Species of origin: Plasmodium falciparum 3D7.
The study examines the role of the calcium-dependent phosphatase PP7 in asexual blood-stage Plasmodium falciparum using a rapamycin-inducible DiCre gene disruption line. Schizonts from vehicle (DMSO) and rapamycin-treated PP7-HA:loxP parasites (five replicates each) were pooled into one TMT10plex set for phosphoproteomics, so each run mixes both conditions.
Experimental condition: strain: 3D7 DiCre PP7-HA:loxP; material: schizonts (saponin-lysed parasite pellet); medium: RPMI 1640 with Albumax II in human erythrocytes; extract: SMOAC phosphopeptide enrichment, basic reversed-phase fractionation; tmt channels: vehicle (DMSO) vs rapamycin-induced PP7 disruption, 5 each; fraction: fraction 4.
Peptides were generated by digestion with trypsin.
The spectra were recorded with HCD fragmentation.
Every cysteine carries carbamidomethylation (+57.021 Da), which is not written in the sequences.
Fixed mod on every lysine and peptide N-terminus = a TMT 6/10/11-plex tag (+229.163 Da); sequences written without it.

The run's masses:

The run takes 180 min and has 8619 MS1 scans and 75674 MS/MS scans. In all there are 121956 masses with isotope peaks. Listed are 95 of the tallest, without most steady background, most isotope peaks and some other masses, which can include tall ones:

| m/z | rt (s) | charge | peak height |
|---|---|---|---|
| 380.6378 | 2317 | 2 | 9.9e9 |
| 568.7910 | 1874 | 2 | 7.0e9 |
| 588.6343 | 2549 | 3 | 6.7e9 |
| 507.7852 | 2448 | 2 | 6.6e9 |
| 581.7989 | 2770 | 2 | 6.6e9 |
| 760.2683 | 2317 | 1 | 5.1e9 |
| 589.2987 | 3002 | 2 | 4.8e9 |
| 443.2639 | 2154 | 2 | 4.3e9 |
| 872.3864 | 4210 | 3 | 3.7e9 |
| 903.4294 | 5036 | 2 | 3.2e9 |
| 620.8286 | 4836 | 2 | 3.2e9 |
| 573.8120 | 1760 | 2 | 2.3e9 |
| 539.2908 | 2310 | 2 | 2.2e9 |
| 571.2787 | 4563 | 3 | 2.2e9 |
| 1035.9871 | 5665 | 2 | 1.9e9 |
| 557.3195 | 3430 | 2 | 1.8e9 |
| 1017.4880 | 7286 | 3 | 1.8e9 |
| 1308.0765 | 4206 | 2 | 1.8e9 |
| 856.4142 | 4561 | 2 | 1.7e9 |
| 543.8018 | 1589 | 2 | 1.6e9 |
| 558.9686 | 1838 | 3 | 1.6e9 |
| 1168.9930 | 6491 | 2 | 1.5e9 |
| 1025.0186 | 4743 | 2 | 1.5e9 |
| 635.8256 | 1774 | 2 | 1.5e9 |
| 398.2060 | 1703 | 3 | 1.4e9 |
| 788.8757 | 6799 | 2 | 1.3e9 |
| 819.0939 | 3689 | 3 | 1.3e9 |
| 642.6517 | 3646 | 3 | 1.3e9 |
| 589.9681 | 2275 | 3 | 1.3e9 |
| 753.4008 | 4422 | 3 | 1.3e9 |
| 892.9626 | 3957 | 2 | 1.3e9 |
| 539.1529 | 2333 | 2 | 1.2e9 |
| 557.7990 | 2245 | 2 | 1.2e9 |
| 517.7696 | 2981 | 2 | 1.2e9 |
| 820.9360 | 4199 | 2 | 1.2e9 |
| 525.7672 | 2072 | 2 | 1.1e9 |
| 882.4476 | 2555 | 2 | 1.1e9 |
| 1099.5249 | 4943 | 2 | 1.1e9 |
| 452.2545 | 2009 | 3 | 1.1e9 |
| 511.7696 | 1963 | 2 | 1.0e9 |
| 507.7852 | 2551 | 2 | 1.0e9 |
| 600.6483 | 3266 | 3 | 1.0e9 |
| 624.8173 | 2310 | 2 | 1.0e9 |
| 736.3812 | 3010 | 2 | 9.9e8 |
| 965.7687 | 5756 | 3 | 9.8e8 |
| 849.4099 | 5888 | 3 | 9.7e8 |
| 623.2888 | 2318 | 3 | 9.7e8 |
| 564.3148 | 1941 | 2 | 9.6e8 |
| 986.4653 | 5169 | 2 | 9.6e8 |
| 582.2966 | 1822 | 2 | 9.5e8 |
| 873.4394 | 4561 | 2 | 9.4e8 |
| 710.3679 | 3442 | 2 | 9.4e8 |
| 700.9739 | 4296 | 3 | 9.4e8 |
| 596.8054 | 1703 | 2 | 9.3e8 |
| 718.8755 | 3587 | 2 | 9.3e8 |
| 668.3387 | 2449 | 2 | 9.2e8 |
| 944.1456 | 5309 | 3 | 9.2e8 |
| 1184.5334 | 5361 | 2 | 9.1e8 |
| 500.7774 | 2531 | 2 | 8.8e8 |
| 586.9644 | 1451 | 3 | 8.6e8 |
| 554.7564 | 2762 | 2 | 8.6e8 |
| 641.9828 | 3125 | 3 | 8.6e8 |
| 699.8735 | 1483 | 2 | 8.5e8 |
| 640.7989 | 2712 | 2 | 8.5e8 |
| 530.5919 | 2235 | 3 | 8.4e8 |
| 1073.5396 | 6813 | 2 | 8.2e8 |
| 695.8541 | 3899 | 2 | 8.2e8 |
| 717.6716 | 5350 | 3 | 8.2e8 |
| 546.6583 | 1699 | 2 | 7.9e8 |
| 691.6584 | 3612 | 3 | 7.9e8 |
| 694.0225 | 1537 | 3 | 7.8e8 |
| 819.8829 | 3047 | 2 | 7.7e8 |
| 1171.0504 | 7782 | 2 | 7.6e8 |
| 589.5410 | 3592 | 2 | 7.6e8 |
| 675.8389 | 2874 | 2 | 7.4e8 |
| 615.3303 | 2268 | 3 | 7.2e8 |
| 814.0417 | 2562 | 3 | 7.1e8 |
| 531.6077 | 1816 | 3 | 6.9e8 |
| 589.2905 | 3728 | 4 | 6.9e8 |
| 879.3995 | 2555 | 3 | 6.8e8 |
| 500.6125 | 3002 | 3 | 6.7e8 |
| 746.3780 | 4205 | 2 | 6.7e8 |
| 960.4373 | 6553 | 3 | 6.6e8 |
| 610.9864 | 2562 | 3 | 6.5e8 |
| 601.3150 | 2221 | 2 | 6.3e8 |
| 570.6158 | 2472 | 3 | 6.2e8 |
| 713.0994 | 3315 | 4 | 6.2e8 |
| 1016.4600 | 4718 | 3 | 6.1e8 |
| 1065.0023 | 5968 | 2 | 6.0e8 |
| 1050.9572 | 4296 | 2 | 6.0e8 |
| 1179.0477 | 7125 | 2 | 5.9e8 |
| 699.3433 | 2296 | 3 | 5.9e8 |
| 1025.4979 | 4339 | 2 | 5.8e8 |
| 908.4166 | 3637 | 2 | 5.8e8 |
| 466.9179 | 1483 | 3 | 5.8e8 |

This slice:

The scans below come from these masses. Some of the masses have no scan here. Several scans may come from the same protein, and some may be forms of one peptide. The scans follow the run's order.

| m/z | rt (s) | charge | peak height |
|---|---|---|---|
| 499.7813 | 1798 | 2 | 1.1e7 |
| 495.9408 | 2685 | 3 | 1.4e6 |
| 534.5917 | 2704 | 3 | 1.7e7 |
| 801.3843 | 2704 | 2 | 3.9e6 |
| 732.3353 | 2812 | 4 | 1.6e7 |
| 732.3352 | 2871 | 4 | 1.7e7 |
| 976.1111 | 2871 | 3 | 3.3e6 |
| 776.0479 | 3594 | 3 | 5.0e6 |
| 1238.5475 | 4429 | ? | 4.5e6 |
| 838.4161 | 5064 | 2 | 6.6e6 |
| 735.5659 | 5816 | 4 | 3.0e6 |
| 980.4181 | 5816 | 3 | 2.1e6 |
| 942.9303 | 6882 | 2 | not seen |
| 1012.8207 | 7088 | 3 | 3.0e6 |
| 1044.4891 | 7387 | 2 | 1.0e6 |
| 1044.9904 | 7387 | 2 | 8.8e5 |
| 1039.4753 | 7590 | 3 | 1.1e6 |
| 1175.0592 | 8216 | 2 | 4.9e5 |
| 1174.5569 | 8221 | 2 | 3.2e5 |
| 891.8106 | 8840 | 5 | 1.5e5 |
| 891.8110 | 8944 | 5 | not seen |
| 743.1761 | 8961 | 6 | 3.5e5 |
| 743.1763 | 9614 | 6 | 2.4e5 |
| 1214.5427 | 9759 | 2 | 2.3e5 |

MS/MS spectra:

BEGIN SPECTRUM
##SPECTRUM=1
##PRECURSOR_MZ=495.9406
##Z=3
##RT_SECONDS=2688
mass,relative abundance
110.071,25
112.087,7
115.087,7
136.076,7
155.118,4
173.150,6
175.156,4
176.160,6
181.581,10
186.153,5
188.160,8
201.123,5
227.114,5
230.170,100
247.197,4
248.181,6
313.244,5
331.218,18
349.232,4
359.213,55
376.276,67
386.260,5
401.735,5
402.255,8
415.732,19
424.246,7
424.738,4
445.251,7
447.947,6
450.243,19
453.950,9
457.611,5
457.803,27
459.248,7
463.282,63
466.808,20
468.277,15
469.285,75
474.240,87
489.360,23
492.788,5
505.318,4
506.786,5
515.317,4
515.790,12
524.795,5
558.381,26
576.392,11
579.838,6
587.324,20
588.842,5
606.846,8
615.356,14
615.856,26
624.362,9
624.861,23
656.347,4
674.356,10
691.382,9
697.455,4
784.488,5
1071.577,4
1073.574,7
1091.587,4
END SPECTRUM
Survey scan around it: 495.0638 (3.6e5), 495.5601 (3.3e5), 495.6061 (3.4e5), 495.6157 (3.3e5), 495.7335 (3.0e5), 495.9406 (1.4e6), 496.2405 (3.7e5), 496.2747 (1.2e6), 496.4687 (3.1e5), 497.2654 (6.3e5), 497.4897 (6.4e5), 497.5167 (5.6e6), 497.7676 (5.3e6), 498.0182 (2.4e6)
Shortlist: {"EDISRS[Phospho]IK": "moderate, 75%", "EDIS[Phospho]RSIK": "very weak, 25%"}
The site of the modification is ambiguous.
Source protein: RED-like protein, putative (PF3D7_1306800, Q8IEP7)
Ions assigned for the first candidate: 376.276 y1; 489.360 y2; 506.786 y6++; 359.213 b1; 474.240 b2; 587.324 b3; 674.356 b4; 415.732 b5++; 558.381 y3-H3PO4; 457.803 y6-H3PO4++; 515.317 y7-H3PO4++; 331.218 a1; 463.282 parent-H3PO4+++; 201.123 IS internal; 112.087 imm(R-NH3); 230.170 cleaved tag

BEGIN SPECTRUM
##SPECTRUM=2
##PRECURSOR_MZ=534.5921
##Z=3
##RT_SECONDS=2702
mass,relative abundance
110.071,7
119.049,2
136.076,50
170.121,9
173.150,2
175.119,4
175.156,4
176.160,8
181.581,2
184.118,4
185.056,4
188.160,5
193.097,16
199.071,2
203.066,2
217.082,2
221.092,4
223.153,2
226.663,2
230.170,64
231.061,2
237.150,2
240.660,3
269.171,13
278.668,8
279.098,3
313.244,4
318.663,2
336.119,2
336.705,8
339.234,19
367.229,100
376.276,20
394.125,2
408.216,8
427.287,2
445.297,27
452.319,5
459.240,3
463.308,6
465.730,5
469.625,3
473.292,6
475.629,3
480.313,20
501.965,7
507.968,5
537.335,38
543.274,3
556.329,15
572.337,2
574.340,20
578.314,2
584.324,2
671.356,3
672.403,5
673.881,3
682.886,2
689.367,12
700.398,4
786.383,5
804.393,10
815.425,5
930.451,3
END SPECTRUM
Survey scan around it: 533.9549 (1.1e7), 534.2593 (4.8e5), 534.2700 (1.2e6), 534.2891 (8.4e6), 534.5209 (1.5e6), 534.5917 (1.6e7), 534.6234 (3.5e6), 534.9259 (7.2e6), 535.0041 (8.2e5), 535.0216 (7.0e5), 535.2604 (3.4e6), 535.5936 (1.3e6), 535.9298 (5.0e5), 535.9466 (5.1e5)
Shortlist: {"HIGYDDES[Phospho]K": "very strong, 99%"}
Source protein: S-adenosylmethionine synthase (PF3D7_0922200, Q7K6A4)
Ions assigned: 376.276 y1; 543.274 y2; 367.229 b1; 184.118 b1++; 480.313 b2; 240.660 b2++; 537.335 b3; 269.171 b3++; 700.398 b4; 815.425 b5; 408.216 b5++; 930.451 b6; 465.730 b6++; 445.297 y2-H3PO4; 223.153 y2-H3PO4++; 574.340 y3-H3PO4; 689.367 y4-H3PO4; 804.393 y5-H3PO4; 339.234 a1; 452.319 a2; 672.403 a4; 193.097 GY-CO internal; 203.066 DD-CO internal; 221.092 GY internal; 231.061 DD internal; 279.098 YD internal; 336.119 GYD internal; 394.125 YDD internal; 110.071 imm(H); 136.076 imm(Y); 230.170 cleaved tag

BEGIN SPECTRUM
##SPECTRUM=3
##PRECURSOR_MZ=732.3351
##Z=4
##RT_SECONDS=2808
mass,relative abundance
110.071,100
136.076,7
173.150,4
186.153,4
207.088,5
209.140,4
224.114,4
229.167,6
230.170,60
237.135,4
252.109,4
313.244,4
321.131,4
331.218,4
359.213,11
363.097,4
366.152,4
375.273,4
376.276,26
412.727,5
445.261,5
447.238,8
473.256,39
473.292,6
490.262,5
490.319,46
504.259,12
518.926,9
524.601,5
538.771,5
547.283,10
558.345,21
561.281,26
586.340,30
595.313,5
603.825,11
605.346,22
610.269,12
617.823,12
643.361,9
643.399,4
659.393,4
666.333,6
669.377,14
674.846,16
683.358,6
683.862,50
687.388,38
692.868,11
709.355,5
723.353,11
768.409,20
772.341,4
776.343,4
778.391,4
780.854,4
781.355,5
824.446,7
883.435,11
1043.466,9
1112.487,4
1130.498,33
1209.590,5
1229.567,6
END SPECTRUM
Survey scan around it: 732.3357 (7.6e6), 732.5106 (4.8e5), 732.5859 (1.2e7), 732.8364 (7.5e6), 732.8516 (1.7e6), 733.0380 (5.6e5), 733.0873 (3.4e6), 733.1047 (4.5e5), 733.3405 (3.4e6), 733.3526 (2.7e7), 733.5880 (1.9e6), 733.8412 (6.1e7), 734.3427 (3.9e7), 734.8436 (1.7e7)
Shortlist: {"ENITHS[Phospho]NNINNHVSCDYDNK": "very strong, 99%"}
Source protein: PUB domain-containing protein, putative (PF3D7_1304400, Q8IES1)
Ions assigned: 376.276 y1; 490.319 y2; 605.346 y3; 768.409 y4; 883.435 y5; 1043.466 y6; 1130.498 y7; 1229.567 y8; 359.213 b1; 473.256 b2; 586.340 b3; 687.388 b4; 824.446 b5; 412.727 b5++; 610.269 b8++; 780.854 b11++; 473.292 y2-NH3; 1112.487 y7-H2O; 669.377 b4-H2O; 447.238 b6-H3PO4++; 504.259 b7-H3PO4++; 561.281 b8-H3PO4++; 617.823 b9-H3PO4++; 674.846 b10-H3PO4++; 772.341 b11-NH3++; 331.218 a1; 445.261 a2; 558.345 a3; 659.393 a4; 209.140 HV-CO internal; 224.114 NH-CO internal; 237.135 HV internal; 252.109 NH internal; 363.097 SCD internal; 366.152 NNH internal; 110.071 imm(H); 136.076 imm(Y); 230.170 cleaved tag; 781.355 b11++ iso1

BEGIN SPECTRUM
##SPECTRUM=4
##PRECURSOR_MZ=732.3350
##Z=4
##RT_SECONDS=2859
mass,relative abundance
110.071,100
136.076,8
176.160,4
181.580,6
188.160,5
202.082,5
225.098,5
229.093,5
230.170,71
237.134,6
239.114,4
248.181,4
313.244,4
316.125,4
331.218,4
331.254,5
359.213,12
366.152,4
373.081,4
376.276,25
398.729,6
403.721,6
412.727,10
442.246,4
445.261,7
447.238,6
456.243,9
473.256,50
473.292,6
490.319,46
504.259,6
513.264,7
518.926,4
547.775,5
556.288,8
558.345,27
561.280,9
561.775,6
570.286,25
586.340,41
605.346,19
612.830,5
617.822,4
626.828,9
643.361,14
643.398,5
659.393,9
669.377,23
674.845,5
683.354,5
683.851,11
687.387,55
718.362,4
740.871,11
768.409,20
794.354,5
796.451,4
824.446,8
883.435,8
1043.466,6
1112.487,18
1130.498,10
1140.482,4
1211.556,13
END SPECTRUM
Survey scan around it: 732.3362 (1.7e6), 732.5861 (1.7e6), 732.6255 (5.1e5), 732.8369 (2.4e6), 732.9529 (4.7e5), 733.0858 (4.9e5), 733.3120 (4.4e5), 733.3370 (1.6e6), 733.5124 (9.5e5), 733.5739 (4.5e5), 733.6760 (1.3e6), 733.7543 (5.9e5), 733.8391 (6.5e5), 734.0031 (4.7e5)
The same precursor as scan 3. A modification may sit on another residue here, which would move the fragments between the two sites. Recurring here: scan 3's b5, b5++, y1, y2, y3, y4, y5 and y6.
Shortlist: {"ENITHSNNINNHVS[Phospho]CDYDNK": "very strong, 99%"}
Source protein: PUB domain-containing protein, putative (PF3D7_1304400, Q8IES1)
Ions assigned: 376.276 y1; 490.319 y2; 605.346 y3; 768.409 y4; 883.435 y5; 1043.466 y6; 359.213 b1; 473.256 b2; 586.340 b3; 687.387 b4; 824.446 b5; 412.727 b5++; 456.243 b6++; 513.264 b7++; 570.286 b8++; 626.828 b9++; 683.851 b10++; 740.871 b11++; 473.292 y2-NH3; 1112.487 y7-H3PO4; 1211.556 y8-H3PO4; 669.377 b4-H2O; 403.721 b5-H2O++; 447.238 b6-H2O++; 504.259 b7-H2O++; 561.280 b8-H2O++; 561.775 b8-NH3++; 617.822 b9-H2O++; 674.845 b10-H2O++; 331.218 a1; 445.261 a2; 558.345 a3; 659.393 a4; 796.451 a5; 202.082 SN internal; 225.098 HS internal; 229.093 NN internal; 237.134 HV internal; 239.114 TH internal; 316.125 SNN internal; 366.152 NNH internal; 110.071 imm(H); 136.076 imm(Y); 230.170 cleaved tag

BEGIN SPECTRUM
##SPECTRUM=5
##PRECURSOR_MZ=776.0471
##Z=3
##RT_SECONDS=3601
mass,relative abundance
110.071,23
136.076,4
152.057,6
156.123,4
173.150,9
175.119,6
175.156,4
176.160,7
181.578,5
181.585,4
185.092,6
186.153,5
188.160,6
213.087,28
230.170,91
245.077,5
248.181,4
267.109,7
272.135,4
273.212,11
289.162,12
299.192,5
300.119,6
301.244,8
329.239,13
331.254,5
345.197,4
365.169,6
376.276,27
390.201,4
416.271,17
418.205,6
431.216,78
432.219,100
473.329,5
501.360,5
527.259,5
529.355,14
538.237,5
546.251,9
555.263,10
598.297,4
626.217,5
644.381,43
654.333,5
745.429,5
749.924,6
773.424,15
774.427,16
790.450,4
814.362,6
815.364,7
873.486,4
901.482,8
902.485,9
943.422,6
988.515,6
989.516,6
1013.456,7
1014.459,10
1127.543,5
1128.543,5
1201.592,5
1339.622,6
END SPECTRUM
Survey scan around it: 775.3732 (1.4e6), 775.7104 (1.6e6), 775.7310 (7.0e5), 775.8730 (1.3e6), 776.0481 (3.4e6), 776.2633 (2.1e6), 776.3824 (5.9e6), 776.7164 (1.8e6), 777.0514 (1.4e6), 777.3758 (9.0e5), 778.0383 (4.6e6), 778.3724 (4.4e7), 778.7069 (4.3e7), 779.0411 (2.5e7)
Shortlist: {"VSIDEQSPDIAQCVHENR": "very strong, 99%"}
Source protein: S-adenosylmethionine synthase (PF3D7_0922200, Q7K6A4)
Ions assigned: 175.119 y1; 289.162 y2; 418.205 y3; 555.263 y4; 654.333 y5; 814.362 y6; 1013.456 y8; 329.239 b1; 416.271 b2; 529.355 b3; 644.381 b4; 773.424 b5; 901.482 b6; 988.515 b7; 272.135 y2-NH3; 538.237 y4-NH3; 301.244 a1; 501.360 a3; 745.429 a5; 873.486 a6; 300.119 SPD internal; 110.071 imm(H); 230.170 cleaved tag; 902.485 b6 iso1; 989.516 b7 iso1

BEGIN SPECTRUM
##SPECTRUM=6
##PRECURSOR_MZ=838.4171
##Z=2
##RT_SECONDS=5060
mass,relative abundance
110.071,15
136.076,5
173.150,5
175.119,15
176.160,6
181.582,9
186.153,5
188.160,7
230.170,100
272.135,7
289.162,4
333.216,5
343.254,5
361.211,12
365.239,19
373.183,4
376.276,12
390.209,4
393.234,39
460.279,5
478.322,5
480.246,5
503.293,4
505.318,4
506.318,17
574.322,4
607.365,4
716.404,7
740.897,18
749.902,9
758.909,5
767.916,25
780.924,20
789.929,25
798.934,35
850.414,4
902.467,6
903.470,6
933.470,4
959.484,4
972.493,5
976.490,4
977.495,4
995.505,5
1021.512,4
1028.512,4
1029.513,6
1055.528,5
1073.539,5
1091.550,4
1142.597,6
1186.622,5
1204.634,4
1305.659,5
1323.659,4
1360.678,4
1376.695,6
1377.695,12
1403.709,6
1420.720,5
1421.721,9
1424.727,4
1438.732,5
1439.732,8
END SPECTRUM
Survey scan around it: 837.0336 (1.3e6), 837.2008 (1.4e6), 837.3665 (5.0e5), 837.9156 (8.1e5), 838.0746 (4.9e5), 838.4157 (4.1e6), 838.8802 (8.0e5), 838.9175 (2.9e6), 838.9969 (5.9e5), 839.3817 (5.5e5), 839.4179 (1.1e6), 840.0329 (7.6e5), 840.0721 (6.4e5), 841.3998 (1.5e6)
Shortlist: {"YITS[Phospho]GENVLTNR": "very strong, 98%"}
Source protein: RED-like protein, putative (PF3D7_1306800, Q8IEP7)
Ions assigned: 175.119 y1; 289.162 y2; 390.209 y3; 503.293 y4; 716.404 y6; 902.467 y8; 393.234 b1; 506.318 b2; 607.365 b3; 272.135 y2-NH3; 373.183 y3-NH3; 976.490 b7-H3PO4; 365.239 a1; 478.322 a2; 136.076 imm(Y); 230.170 cleaved tag; 903.470 y8 iso1

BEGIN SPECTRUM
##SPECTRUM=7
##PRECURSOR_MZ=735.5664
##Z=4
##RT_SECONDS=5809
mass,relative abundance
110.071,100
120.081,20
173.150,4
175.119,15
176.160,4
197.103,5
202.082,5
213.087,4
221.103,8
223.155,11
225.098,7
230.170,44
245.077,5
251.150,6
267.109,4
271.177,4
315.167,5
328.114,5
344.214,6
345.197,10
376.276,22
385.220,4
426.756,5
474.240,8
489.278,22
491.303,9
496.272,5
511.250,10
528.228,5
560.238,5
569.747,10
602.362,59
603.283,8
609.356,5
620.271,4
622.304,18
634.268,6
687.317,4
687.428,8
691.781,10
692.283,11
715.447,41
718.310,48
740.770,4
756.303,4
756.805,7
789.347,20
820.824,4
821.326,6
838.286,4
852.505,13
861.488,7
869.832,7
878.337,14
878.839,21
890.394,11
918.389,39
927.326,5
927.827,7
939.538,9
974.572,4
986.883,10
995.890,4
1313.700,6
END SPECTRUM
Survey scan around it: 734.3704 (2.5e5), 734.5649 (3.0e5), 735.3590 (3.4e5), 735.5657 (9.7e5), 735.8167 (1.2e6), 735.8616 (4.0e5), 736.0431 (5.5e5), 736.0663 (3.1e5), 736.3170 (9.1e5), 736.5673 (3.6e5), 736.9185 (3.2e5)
Shortlist: {"DEEDAEHT[Phospho]EDEEDFSHIISNIR": "very strong, 99%"}
Source protein: PUB domain-containing protein, putative (PF3D7_1304400, Q8IES1)
Ions assigned: 175.119 y1; 489.278 y4; 602.362 y5; 715.447 y6; 852.505 y7; 426.756 y7++; 939.538 y8; 345.197 b1; 474.240 b2; 603.283 b3; 718.310 b4; 789.347 b5; 918.389 b6; 528.228 b7++; 740.770 b10++; 927.326 b13++; 271.177 y2-NH3; 385.220 y3-NH3; 569.747 b8-H3PO4++; 634.268 b9-H3PO4++; 691.781 b10-H3PO4++; 756.303 b11-H3PO4++; 820.824 b12-H3PO4++; 878.337 b13-H3PO4++; 890.394 a6; 197.103 SH-CO internal; 202.082 SN internal; 223.155 HI-CO internal; 225.098 SH internal; 245.077 ED internal; 251.150 HI internal; 267.109 EH internal; 315.167 ISN internal; 110.071 imm(H); 120.081 imm(F); 230.170 cleaved tag; 692.283 b10-H3PO4++ iso1; 756.805 b11-H3PO4++ iso1; 821.326 b12-H3PO4++ iso1; 878.839 b13-H3PO4++ iso1; 927.827 b13++ iso1

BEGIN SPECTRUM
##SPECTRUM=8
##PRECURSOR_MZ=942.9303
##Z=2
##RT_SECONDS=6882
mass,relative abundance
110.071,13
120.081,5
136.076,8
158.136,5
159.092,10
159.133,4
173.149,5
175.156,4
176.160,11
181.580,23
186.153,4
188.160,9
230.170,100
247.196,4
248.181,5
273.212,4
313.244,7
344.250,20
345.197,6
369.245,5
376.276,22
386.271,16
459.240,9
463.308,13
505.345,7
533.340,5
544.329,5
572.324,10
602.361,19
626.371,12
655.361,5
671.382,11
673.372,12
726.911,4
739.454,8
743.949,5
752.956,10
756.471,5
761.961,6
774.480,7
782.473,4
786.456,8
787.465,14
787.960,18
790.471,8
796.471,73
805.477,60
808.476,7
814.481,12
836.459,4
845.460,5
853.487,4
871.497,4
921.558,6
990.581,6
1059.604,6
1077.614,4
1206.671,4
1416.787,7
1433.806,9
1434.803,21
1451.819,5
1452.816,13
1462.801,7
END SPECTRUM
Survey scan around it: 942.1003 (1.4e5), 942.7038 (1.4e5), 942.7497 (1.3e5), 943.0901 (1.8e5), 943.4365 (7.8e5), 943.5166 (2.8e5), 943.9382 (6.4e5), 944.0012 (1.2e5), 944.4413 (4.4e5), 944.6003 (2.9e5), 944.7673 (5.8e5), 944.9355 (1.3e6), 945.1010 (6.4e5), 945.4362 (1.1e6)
Shortlist: unidentified

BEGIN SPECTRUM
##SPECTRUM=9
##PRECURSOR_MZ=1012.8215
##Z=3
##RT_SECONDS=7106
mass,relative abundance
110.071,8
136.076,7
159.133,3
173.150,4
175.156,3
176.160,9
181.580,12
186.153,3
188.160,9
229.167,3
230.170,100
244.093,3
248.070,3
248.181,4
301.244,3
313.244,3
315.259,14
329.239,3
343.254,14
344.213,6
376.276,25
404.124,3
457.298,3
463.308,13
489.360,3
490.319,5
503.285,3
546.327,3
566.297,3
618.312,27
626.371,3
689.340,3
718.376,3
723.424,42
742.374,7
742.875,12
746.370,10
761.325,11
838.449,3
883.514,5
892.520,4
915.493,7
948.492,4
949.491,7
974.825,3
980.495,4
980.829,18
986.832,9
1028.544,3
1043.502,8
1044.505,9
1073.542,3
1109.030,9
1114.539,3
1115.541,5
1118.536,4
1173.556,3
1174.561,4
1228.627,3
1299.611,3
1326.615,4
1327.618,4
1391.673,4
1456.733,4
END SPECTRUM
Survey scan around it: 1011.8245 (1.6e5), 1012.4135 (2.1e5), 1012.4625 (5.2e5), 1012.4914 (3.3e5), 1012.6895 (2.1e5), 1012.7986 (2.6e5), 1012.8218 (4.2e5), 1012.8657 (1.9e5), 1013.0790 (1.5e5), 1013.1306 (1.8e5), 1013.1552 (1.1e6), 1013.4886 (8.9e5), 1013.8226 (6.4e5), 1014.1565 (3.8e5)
Shortlist: {"ICDQIS[Phospho]DAILDSCLREDPYSK": "very strong, 99%"}
Source protein: S-adenosylmethionine synthase (PF3D7_0922200, Q7K6A4)
Ions assigned: 376.276 y1; 463.308 y2; 626.371 y3; 723.424 y4; 838.449 y5; 742.374 y10++; 948.492 y14++; 343.254 b1; 503.285 b2; 618.312 b3; 746.370 b4; 949.491 y6-H2O; 1043.502 b7-H3PO4; 1114.539 b8-H3PO4; 315.259 a1; 718.376 a4; 404.124 CDQ internal; 136.076 imm(Y); 230.170 cleaved tag; 1044.505 b7-H3PO4 iso1

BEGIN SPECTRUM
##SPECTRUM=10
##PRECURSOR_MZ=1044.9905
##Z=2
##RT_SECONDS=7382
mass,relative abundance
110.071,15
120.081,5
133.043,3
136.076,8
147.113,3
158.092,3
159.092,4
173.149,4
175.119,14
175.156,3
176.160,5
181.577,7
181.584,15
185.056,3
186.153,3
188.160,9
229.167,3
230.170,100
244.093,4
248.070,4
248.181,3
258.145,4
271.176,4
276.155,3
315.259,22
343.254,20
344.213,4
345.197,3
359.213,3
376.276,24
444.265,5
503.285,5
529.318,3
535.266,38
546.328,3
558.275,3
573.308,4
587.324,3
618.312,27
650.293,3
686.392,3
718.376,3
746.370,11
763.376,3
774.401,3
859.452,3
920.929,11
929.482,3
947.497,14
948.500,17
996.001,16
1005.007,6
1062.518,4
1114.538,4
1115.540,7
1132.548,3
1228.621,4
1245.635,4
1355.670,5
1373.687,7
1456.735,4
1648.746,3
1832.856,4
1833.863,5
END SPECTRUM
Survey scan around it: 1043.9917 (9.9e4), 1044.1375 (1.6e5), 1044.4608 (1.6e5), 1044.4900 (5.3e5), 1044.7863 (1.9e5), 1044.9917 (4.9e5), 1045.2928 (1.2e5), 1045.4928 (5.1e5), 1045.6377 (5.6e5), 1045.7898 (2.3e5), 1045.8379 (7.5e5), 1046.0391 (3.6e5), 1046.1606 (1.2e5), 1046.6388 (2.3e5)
Shortlist: {"ICDQIS[Phospho]DAILDSCLR via the M+1 peak": "very strong, 99%"}
Source protein: S-adenosylmethionine synthase (PF3D7_0922200, Q7K6A4)
Ions assigned: 175.119 y1; 535.266 y4; 650.293 y5; 763.376 y6; 947.497 y8; 1062.518 y9; 343.254 b1; 503.285 b2; 618.312 b3; 746.370 b4; 859.452 b5; 158.092 y1-NH3; 271.176 y2-NH3; 929.482 y8-H2O; 1114.538 b8-H3PO4; 315.259 a1; 718.376 a4; 133.043 imm(C(cam)); 230.170 cleaved tag; 948.500 y8 iso1; 1115.540 b8-H3PO4 iso1

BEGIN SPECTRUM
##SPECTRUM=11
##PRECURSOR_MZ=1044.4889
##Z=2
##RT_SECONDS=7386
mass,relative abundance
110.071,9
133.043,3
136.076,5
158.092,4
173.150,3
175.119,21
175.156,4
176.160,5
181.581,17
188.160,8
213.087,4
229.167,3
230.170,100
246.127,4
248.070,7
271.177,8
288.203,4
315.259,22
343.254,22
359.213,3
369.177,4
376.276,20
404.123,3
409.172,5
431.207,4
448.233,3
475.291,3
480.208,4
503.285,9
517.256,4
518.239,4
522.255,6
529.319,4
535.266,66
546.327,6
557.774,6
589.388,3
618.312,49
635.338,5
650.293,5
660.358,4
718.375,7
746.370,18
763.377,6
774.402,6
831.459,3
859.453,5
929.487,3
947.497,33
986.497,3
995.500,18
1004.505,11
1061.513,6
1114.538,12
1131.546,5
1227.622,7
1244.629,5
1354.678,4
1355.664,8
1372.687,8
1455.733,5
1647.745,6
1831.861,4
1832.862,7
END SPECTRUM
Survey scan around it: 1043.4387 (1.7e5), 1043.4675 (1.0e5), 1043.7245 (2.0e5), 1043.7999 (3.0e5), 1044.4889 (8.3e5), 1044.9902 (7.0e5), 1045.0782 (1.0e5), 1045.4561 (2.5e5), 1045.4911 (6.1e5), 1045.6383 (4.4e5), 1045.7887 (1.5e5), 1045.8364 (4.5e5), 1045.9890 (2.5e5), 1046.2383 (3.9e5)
Compared with scan 9, this peptide measures about 948.48 Da lighter. Recurring here: scan 9's b1, b2, b3 and b4.
Shortlist: {"ICDQIS[Phospho]DAILDSCLR": "very strong, 99%"}
Source protein: S-adenosylmethionine synthase (PF3D7_0922200, Q7K6A4)
Ions assigned: 175.119 y1; 288.203 y2; 448.233 y3; 535.266 y4; 650.293 y5; 763.377 y6; 947.497 y8; 343.254 b1; 503.285 b2; 618.312 b3; 746.370 b4; 859.453 b5; 158.092 y1-NH3; 271.177 y2-NH3; 431.207 y3-NH3; 517.256 y4-H2O; 518.239 y4-NH3; 929.487 y8-H2O; 1131.546 y10-H3PO4; 1244.629 y11-H3PO4; 1372.687 y12-H3PO4; 1647.745 y14-H3PO4; 1114.538 b8-H3PO4; 1227.622 b9-H3PO4; 1455.733 b11-H3PO4; 315.259 a1; 475.291 a2; 718.375 a4; 831.459 a5; 995.500 parent-H3PO4++; 248.070 SC internal; 404.123 CDQ internal; 133.043 imm(C(cam)); 230.170 cleaved tag

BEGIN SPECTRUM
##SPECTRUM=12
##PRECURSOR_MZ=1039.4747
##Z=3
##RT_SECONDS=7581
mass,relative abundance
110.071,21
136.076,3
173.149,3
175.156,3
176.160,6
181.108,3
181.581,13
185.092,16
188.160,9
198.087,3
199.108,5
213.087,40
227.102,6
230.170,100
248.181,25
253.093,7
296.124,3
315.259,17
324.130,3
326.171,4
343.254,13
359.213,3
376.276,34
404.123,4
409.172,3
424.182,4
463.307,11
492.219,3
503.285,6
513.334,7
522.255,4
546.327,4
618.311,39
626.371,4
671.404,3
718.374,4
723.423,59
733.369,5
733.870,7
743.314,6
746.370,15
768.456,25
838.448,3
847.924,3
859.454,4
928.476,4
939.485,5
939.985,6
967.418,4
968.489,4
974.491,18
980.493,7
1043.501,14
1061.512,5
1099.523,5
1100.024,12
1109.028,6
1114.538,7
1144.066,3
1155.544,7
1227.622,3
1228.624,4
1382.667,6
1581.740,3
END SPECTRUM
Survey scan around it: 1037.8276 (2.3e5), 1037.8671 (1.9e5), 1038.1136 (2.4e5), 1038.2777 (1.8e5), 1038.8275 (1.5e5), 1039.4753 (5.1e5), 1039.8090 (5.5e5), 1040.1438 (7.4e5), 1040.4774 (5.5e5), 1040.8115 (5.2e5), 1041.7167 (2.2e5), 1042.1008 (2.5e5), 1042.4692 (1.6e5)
Relative to scan 9, the neutral mass is about 79.96 Da heavier. Shared peaks include scan 9's b2, b3, b4, y1, y2, y3, y4 and y5.
Shortlist: {"ICDQIS[Phospho]DAILDS[Phospho]CLREDPYSK": "very strong, 99%"}
Source protein: S-adenosylmethionine synthase (PF3D7_0922200, Q7K6A4)
Ions assigned: 376.276 y1; 463.307 y2; 626.371 y3; 723.423 y4; 838.448 y5; 343.254 b1; 503.285 b2; 618.311 b3; 746.370 b4; 859.454 b5; 733.369 y10-H3PO4++; 939.485 y14-H3PO4++; 928.476 b6-H3PO4; 1043.501 b7-H3PO4; 1114.538 b8-H3PO4; 1227.622 b9-H3PO4; 315.259 a1; 718.374 a4; 404.123 CDQ internal; 136.076 imm(Y); 230.170 cleaved tag; 733.870 y10-H3PO4++ iso1; 939.985 y14-H3PO4++ iso1; 1228.624 b9-H3PO4 iso1

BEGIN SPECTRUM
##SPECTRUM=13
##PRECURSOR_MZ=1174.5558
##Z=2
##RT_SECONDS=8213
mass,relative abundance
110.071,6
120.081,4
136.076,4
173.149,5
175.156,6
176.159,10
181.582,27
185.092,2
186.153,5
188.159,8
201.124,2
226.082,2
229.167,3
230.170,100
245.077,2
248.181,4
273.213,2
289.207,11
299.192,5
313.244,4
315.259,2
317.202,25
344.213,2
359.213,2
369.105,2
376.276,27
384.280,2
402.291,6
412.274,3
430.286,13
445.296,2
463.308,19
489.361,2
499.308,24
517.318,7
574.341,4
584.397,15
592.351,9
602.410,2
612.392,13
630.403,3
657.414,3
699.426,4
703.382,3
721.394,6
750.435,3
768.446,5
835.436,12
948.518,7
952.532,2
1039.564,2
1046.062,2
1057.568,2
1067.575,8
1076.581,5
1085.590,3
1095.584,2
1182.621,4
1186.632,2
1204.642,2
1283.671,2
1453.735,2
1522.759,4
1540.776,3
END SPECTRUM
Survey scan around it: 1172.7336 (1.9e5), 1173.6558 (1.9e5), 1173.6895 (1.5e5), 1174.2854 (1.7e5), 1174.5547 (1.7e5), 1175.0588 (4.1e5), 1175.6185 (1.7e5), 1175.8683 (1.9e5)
Shortlist: {"SLSLS[Phospho]S[Phospho]TTSFINEESK": "moderate, 65%", "SLSLS[Phospho]ST[Phospho]TSFINEESK": "very weak, 25%"}
The site of the modification is ambiguous.
Source protein: RED-like protein, putative (PF3D7_1306800, Q8IEP7)
Ions assigned for the first candidate: 376.276 y1; 463.308 y2; 592.351 y3; 721.394 y4; 835.436 y5; 948.518 y6; 1095.584 y7; 1182.621 y8; 1283.671 y9; 317.202 b1; 430.286 b2; 517.318 b3; 630.403 b4; 445.296 y2-H2O; 574.341 y3-H2O; 703.382 y4-H2O; 1453.735 y11-H3PO4; 412.274 b2-H2O; 499.308 b3-H2O; 612.392 b4-H2O; 699.426 b5-H3PO4; 289.207 a1; 402.291 a2; 602.410 a4; 201.124 LS internal; 120.081 imm(F); 230.170 cleaved tag

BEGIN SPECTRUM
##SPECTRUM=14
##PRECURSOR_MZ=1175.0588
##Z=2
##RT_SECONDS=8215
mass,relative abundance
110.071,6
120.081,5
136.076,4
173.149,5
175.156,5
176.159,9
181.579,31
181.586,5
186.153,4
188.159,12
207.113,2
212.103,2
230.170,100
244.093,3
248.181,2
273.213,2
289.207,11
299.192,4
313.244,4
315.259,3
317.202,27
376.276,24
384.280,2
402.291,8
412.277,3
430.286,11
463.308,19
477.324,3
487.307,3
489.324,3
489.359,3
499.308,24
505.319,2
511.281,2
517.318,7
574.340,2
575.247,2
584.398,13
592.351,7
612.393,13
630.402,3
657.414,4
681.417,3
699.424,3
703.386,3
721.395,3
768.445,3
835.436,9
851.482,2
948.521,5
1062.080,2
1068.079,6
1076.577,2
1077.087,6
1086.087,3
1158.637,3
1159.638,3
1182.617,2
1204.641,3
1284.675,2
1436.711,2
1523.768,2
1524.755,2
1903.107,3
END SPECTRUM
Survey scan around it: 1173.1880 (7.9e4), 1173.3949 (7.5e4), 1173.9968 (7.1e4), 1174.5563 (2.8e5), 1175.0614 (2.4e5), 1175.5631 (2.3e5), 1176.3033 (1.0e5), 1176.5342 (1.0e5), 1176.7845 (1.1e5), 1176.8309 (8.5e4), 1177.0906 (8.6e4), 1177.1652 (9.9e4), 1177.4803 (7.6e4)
Shortlist: {"SLSLS[Phospho]S[Phospho]TTSFINEESK via the M+1 peak": "weak, 45%", "SLSLS[Phospho]ST[Phospho]TSFINEESK via the M+1 peak": "very weak, 20%", "SLSLS[Phospho]STT[Phospho]SFINEESK via the M+1 peak": "very weak, 15%", "SLSLSS[Phospho]T[Phospho]TSFINEESK via the M+1 peak": "very weak, 10%"}
The site of the modification is ambiguous.
Source protein: RED-like protein, putative (PF3D7_1306800, Q8IEP7)
Ions assigned for the first candidate: 376.276 y1; 463.308 y2; 592.351 y3; 721.395 y4; 835.436 y5; 948.521 y6; 1182.617 y8; 317.202 b1; 430.286 b2; 517.318 b3; 630.402 b4; 574.340 y3-H2O; 703.386 y4-H2O; 412.277 b2-H2O; 499.308 b3-H2O; 612.393 b4-H2O; 699.424 b5-H3PO4; 289.207 a1; 402.291 a2; 489.324 a3; 244.093 NE internal; 120.081 imm(F); 230.170 cleaved tag

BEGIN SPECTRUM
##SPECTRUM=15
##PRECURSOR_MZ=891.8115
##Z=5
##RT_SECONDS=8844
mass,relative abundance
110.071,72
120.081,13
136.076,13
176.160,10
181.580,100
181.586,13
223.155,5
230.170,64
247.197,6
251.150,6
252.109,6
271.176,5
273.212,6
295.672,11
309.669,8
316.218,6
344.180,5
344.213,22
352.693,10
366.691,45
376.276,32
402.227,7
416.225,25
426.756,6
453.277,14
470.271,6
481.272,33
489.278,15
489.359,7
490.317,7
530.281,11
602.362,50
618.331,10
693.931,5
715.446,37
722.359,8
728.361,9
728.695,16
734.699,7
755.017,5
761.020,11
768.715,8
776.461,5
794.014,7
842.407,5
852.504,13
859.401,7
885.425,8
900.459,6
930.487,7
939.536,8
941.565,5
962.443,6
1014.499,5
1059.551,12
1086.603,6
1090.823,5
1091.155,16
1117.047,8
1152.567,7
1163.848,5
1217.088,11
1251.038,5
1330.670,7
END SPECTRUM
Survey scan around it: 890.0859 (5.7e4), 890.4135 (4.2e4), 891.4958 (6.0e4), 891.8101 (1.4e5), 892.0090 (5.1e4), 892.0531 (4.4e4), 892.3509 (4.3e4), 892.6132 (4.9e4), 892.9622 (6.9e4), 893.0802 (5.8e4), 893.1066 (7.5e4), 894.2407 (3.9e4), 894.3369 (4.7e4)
Shortlist: {"NHHNVLDAQEKDEEDAEHT[Phospho]EDEEDFSHIISNIR via the M+1 peak": "very strong, 99%"}
Source protein: PUB domain-containing protein, putative (PF3D7_1304400, Q8IES1)
Ions assigned: 489.278 y4; 602.362 y5; 715.446 y6; 852.504 y7; 426.756 y7++; 939.536 y8; 470.271 y8++; 1086.603 y9; 1330.670 y11; 344.213 b1; 481.272 b2; 618.331 b3; 309.669 b3++; 366.691 b4++; 416.225 b5++; 1059.551 b7; 530.281 b7++; 930.487 b12++; 1117.047 b15++; 1152.567 b16++; 768.715 b16+++; 1217.088 b17++; 271.176 y2-NH3; 962.443 y16-H3PO4++; 316.218 a1; 453.277 a2; 223.155 HI-CO internal; 251.150 HI internal; 252.109 HN internal; 110.071 imm(H); 120.081 imm(F); 230.170 cleaved tag

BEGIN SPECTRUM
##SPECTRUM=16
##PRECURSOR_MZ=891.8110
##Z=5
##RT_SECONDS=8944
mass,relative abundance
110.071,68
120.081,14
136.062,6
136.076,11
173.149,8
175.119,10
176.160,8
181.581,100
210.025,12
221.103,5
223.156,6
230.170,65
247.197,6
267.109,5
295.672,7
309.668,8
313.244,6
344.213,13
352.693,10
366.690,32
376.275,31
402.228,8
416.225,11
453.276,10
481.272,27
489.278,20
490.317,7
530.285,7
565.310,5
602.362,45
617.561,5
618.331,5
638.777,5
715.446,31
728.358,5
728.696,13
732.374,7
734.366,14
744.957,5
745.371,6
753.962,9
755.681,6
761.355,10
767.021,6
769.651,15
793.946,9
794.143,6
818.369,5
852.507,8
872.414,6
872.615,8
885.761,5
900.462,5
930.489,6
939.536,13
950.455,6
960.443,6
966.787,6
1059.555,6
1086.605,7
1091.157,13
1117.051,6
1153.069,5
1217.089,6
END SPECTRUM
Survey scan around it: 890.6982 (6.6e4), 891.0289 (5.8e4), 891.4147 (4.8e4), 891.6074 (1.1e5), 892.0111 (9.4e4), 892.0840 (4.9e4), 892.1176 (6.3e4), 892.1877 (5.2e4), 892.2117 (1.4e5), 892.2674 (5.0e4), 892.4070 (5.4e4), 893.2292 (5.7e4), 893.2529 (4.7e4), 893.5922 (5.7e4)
Shortlist: {"NHHNVLDAQEKDEEDAEHT[Phospho]EDEEDFSHIISNIR via the M+1 peak": "very strong, 98%"}
Source protein: PUB domain-containing protein, putative (PF3D7_1304400, Q8IES1)
Ions assigned: 175.119 y1; 489.278 y4; 602.362 y5; 715.446 y6; 852.507 y7; 939.536 y8; 1086.605 y9; 344.213 b1; 481.272 b2; 618.331 b3; 309.668 b3++; 732.374 b4; 366.690 b4++; 416.225 b5++; 1059.555 b7; 530.285 b7++; 930.489 b12++; 1117.051 b15++; 1217.089 b17++; 453.276 a2; 267.109 EH internal; 110.071 imm(H); 120.081 imm(F); 230.170 cleaved tag

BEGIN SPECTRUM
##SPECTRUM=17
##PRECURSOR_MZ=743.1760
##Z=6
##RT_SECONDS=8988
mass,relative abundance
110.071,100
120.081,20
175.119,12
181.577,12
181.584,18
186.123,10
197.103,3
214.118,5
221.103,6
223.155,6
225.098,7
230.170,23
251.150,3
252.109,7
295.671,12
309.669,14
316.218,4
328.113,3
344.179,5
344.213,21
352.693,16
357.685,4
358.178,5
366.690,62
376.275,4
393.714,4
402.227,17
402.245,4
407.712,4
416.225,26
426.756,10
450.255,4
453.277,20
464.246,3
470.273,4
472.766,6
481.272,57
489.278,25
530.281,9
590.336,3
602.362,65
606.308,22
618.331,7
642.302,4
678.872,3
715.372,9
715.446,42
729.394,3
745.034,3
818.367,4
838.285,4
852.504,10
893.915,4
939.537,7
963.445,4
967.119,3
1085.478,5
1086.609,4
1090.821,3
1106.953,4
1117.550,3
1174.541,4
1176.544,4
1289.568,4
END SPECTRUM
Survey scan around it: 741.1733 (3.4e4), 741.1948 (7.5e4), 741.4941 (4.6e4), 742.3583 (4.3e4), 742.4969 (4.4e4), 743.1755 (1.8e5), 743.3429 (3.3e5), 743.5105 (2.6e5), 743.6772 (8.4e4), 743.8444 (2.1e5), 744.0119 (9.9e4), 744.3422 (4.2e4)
Relative to scan 7, this peptide measures about 1514.78 Da heavier. The peaks in common include scan 7's y1, y4, y5, y6, y7, y7++ and y8.
Shortlist: {"NHHNVLDAQEKDEEDAEHT[Phospho]EDEEDFSHIISNIR": "very strong, 99%"}
Source protein: PUB domain-containing protein, putative (PF3D7_1304400, Q8IES1)
Ions assigned: 175.119 y1; 402.245 y3; 489.278 y4; 602.362 y5; 715.446 y6; 852.504 y7; 426.756 y7++; 939.537 y8; 470.273 y8++; 1086.609 y9; 344.213 b1; 481.272 b2; 618.331 b3; 309.669 b3++; 366.690 b4++; 416.225 b5++; 472.766 b6++; 530.281 b7++; 745.034 b15+++; 893.915 y15-H3PO4++; 464.246 b2-NH3; 357.685 b4-H2O++; 358.178 b4-NH3++; 407.712 b5-NH3++; 316.218 a1; 453.277 a2; 590.336 a3; 186.123 NV-CO internal; 197.103 SH-CO internal; 214.118 NV internal; 223.155 HI-CO internal; 225.098 SH internal; 251.150 HI internal; 252.109 HN internal; 110.071 imm(H); 120.081 imm(F); 230.170 cleaved tag

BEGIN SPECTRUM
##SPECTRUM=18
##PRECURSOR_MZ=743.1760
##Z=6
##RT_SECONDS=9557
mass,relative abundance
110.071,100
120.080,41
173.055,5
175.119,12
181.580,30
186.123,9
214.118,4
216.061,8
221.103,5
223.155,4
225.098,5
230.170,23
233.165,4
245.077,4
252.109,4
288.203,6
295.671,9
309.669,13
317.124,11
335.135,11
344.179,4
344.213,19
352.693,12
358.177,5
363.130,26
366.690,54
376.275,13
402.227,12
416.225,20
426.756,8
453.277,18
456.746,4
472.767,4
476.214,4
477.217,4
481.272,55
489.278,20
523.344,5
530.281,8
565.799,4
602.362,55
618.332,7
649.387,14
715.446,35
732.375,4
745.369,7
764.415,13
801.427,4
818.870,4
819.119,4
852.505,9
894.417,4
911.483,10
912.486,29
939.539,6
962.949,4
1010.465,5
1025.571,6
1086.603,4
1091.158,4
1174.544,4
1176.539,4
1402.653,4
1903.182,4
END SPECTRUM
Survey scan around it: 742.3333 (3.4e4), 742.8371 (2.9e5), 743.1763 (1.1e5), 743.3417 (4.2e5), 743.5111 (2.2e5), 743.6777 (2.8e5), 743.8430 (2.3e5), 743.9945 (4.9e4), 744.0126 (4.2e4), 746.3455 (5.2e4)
The same precursor as scan 17, but 9 min later. Recurring here: that scan's y1, y4, y5, y6, y7, y7++, y8 and y9.
Shortlist: {"NHHNVLDAQEKDEEDAEHT[Phospho]EDEEDFSHIISNIR": "very strong, 98%"}
Source protein: PUB domain-containing protein, putative (PF3D7_1304400, Q8IES1)
Ions assigned: 175.119 y1; 288.203 y2; 489.278 y4; 602.362 y5; 715.446 y6; 852.505 y7; 426.756 y7++; 939.539 y8; 1086.603 y9; 344.213 b1; 481.272 b2; 618.332 b3; 309.669 b3++; 732.375 b4; 366.690 b4++; 416.225 b5++; 472.767 b6++; 530.281 b7++; 565.799 b8++; 358.177 b4-NH3++; 453.277 a2; 186.123 NV-CO internal; 214.118 NV internal; 225.098 SH internal; 245.077 DE internal; 252.109 HN internal; 110.071 imm(H); 120.080 imm(F); 230.170 cleaved tag

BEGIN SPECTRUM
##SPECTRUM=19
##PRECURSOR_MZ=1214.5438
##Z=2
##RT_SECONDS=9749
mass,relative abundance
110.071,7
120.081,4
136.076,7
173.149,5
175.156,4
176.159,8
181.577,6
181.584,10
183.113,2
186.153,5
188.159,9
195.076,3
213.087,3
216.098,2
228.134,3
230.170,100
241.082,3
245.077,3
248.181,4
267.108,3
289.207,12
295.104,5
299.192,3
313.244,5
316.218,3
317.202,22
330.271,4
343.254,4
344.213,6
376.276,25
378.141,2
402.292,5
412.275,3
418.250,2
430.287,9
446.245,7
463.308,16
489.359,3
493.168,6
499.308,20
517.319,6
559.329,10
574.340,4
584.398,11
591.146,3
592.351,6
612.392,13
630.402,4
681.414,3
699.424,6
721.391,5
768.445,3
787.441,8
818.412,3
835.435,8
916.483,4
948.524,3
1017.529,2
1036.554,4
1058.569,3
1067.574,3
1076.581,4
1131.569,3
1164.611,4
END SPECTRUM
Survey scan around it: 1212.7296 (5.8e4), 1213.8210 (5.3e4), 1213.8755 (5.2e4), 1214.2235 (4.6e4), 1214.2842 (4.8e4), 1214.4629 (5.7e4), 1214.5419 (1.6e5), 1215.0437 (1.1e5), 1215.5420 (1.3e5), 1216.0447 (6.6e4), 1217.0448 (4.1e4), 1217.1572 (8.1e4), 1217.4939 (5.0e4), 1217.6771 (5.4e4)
Shortlist: {"SLSLS[Phospho]S[Phospho]TTS[Phospho]FINEESK": "very weak, 35%", "SLSLS[Phospho]ST[Phospho]TS[Phospho]FINEESK": "very weak, 15%", "SLSLS[Phospho]STT[Phospho]S[Phospho]FINEESK": "very weak, 15%", "SLSLS[Phospho]S[Phospho]TT[Phospho]SFINEESK": "very weak, 5%"}
The site of the modification is ambiguous.
Source protein: RED-like protein, putative (PF3D7_1306800, Q8IEP7), if the peptide is right
Ions assigned for the first candidate: 376.276 y1; 463.308 y2; 592.351 y3; 721.391 y4; 835.435 y5; 948.524 y6; 317.202 b1; 430.287 b2; 517.319 b3; 630.402 b4; 574.340 y3-H2O; 818.412 y5-NH3; 1164.611 y8-H3PO4; 412.275 b2-H2O; 499.308 b3-H2O; 612.392 b4-H2O; 699.424 b5-H3PO4; 289.207 a1; 402.292 a2; 120.081 imm(F); 230.170 cleaved tag

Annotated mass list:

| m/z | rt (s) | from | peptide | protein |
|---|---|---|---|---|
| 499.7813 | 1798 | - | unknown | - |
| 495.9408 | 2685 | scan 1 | EDISRS[Phospho]IK (site uncertain) | RED-like protein, putative (Q8IEP7) |
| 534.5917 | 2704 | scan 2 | HIGYDDES[Phospho]K | S-adenosylmethionine synthase (Q7K6A4) |
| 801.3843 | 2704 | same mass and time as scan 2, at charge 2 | HIGYDDES[Phospho]K | S-adenosylmethionine synthase (Q7K6A4) |
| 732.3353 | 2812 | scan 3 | ENITHS[Phospho]NNINNHVSCDYDNK | PUB domain-containing protein, putative (Q8IES1) |
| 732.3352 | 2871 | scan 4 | ENITHSNNINNHVS[Phospho]CDYDNK | PUB domain-containing protein, putative (Q8IES1) |
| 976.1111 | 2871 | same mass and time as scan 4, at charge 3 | ENITHSNNINNHVS[Phospho]CDYDNK | PUB domain-containing protein, putative (Q8IES1) |
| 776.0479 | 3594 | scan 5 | VSIDEQSPDIAQCVHENR | S-adenosylmethionine synthase (Q7K6A4) |
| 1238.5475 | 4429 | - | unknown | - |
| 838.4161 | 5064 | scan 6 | YITS[Phospho]GENVLTNR | RED-like protein, putative (Q8IEP7) |
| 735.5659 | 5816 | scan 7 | DEEDAEHT[Phospho]EDEEDFSHIISNIR | PUB domain-containing protein, putative (Q8IES1) |
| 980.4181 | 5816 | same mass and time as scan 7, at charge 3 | DEEDAEHT[Phospho]EDEEDFSHIISNIR | PUB domain-containing protein, putative (Q8IES1) |
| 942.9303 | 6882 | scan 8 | unknown | - |
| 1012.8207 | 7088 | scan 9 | ICDQIS[Phospho]DAILDSCLREDPYSK | S-adenosylmethionine synthase (Q7K6A4) |
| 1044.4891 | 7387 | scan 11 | ICDQIS[Phospho]DAILDSCLR | S-adenosylmethionine synthase (Q7K6A4) |
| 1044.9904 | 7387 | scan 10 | ICDQIS[Phospho]DAILDSCLR via the M+1 peak | S-adenosylmethionine synthase (Q7K6A4) |
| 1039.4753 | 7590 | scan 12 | ICDQIS[Phospho]DAILDS[Phospho]CLREDPYSK | S-adenosylmethionine synthase (Q7K6A4) |
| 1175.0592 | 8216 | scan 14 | SLSLS[Phospho]S[Phospho]TTSFINEESK via the M+1 peak (site uncertain) | RED-like protein, putative (Q8IEP7) |
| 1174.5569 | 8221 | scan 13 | SLSLS[Phospho]S[Phospho]TTSFINEESK (site uncertain) | RED-like protein, putative (Q8IEP7) |
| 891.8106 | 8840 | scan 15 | NHHNVLDAQEKDEEDAEHT[Phospho]EDEEDFSHIISNIR via the M+1 peak | PUB domain-containing protein, putative (Q8IES1) |
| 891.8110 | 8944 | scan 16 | NHHNVLDAQEKDEEDAEHT[Phospho]EDEEDFSHIISNIR via the M+1 peak | PUB domain-containing protein, putative (Q8IES1) |
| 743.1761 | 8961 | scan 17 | NHHNVLDAQEKDEEDAEHT[Phospho]EDEEDFSHIISNIR | PUB domain-containing protein, putative (Q8IES1) |
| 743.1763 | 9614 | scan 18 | NHHNVLDAQEKDEEDAEHT[Phospho]EDEEDFSHIISNIR | PUB domain-containing protein, putative (Q8IES1) |
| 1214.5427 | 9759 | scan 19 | SLSLS[Phospho]S[Phospho]TTS[Phospho]FINEESK (only a guess) | RED-like protein, putative (Q8IEP7), if the peptide is right |

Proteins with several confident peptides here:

- Scans 1, 6, 13 and 14: 3 peptides of RED-like protein, putative (PF3D7_1306800, Q8IEP7). These scans cover residues 137-164 and 341-348 of its 400 residues. Scan 19 may belong here too.
- Scans 2, 5, 9, 10, 11 and 12: 4 peptides of S-adenosylmethionine synthase (PF3D7_0922200, Q7K6A4). These scans cover residues 26-46, 82-90 and 101-118 of its 402 residues.
- Scans 3, 4, 7, 15, 16, 17 and 18: 3 peptides of PUB domain-containing protein, putative (PF3D7_1304400, Q8IES1). These scans cover residues 151-170 and 454-486 of its 613 residues.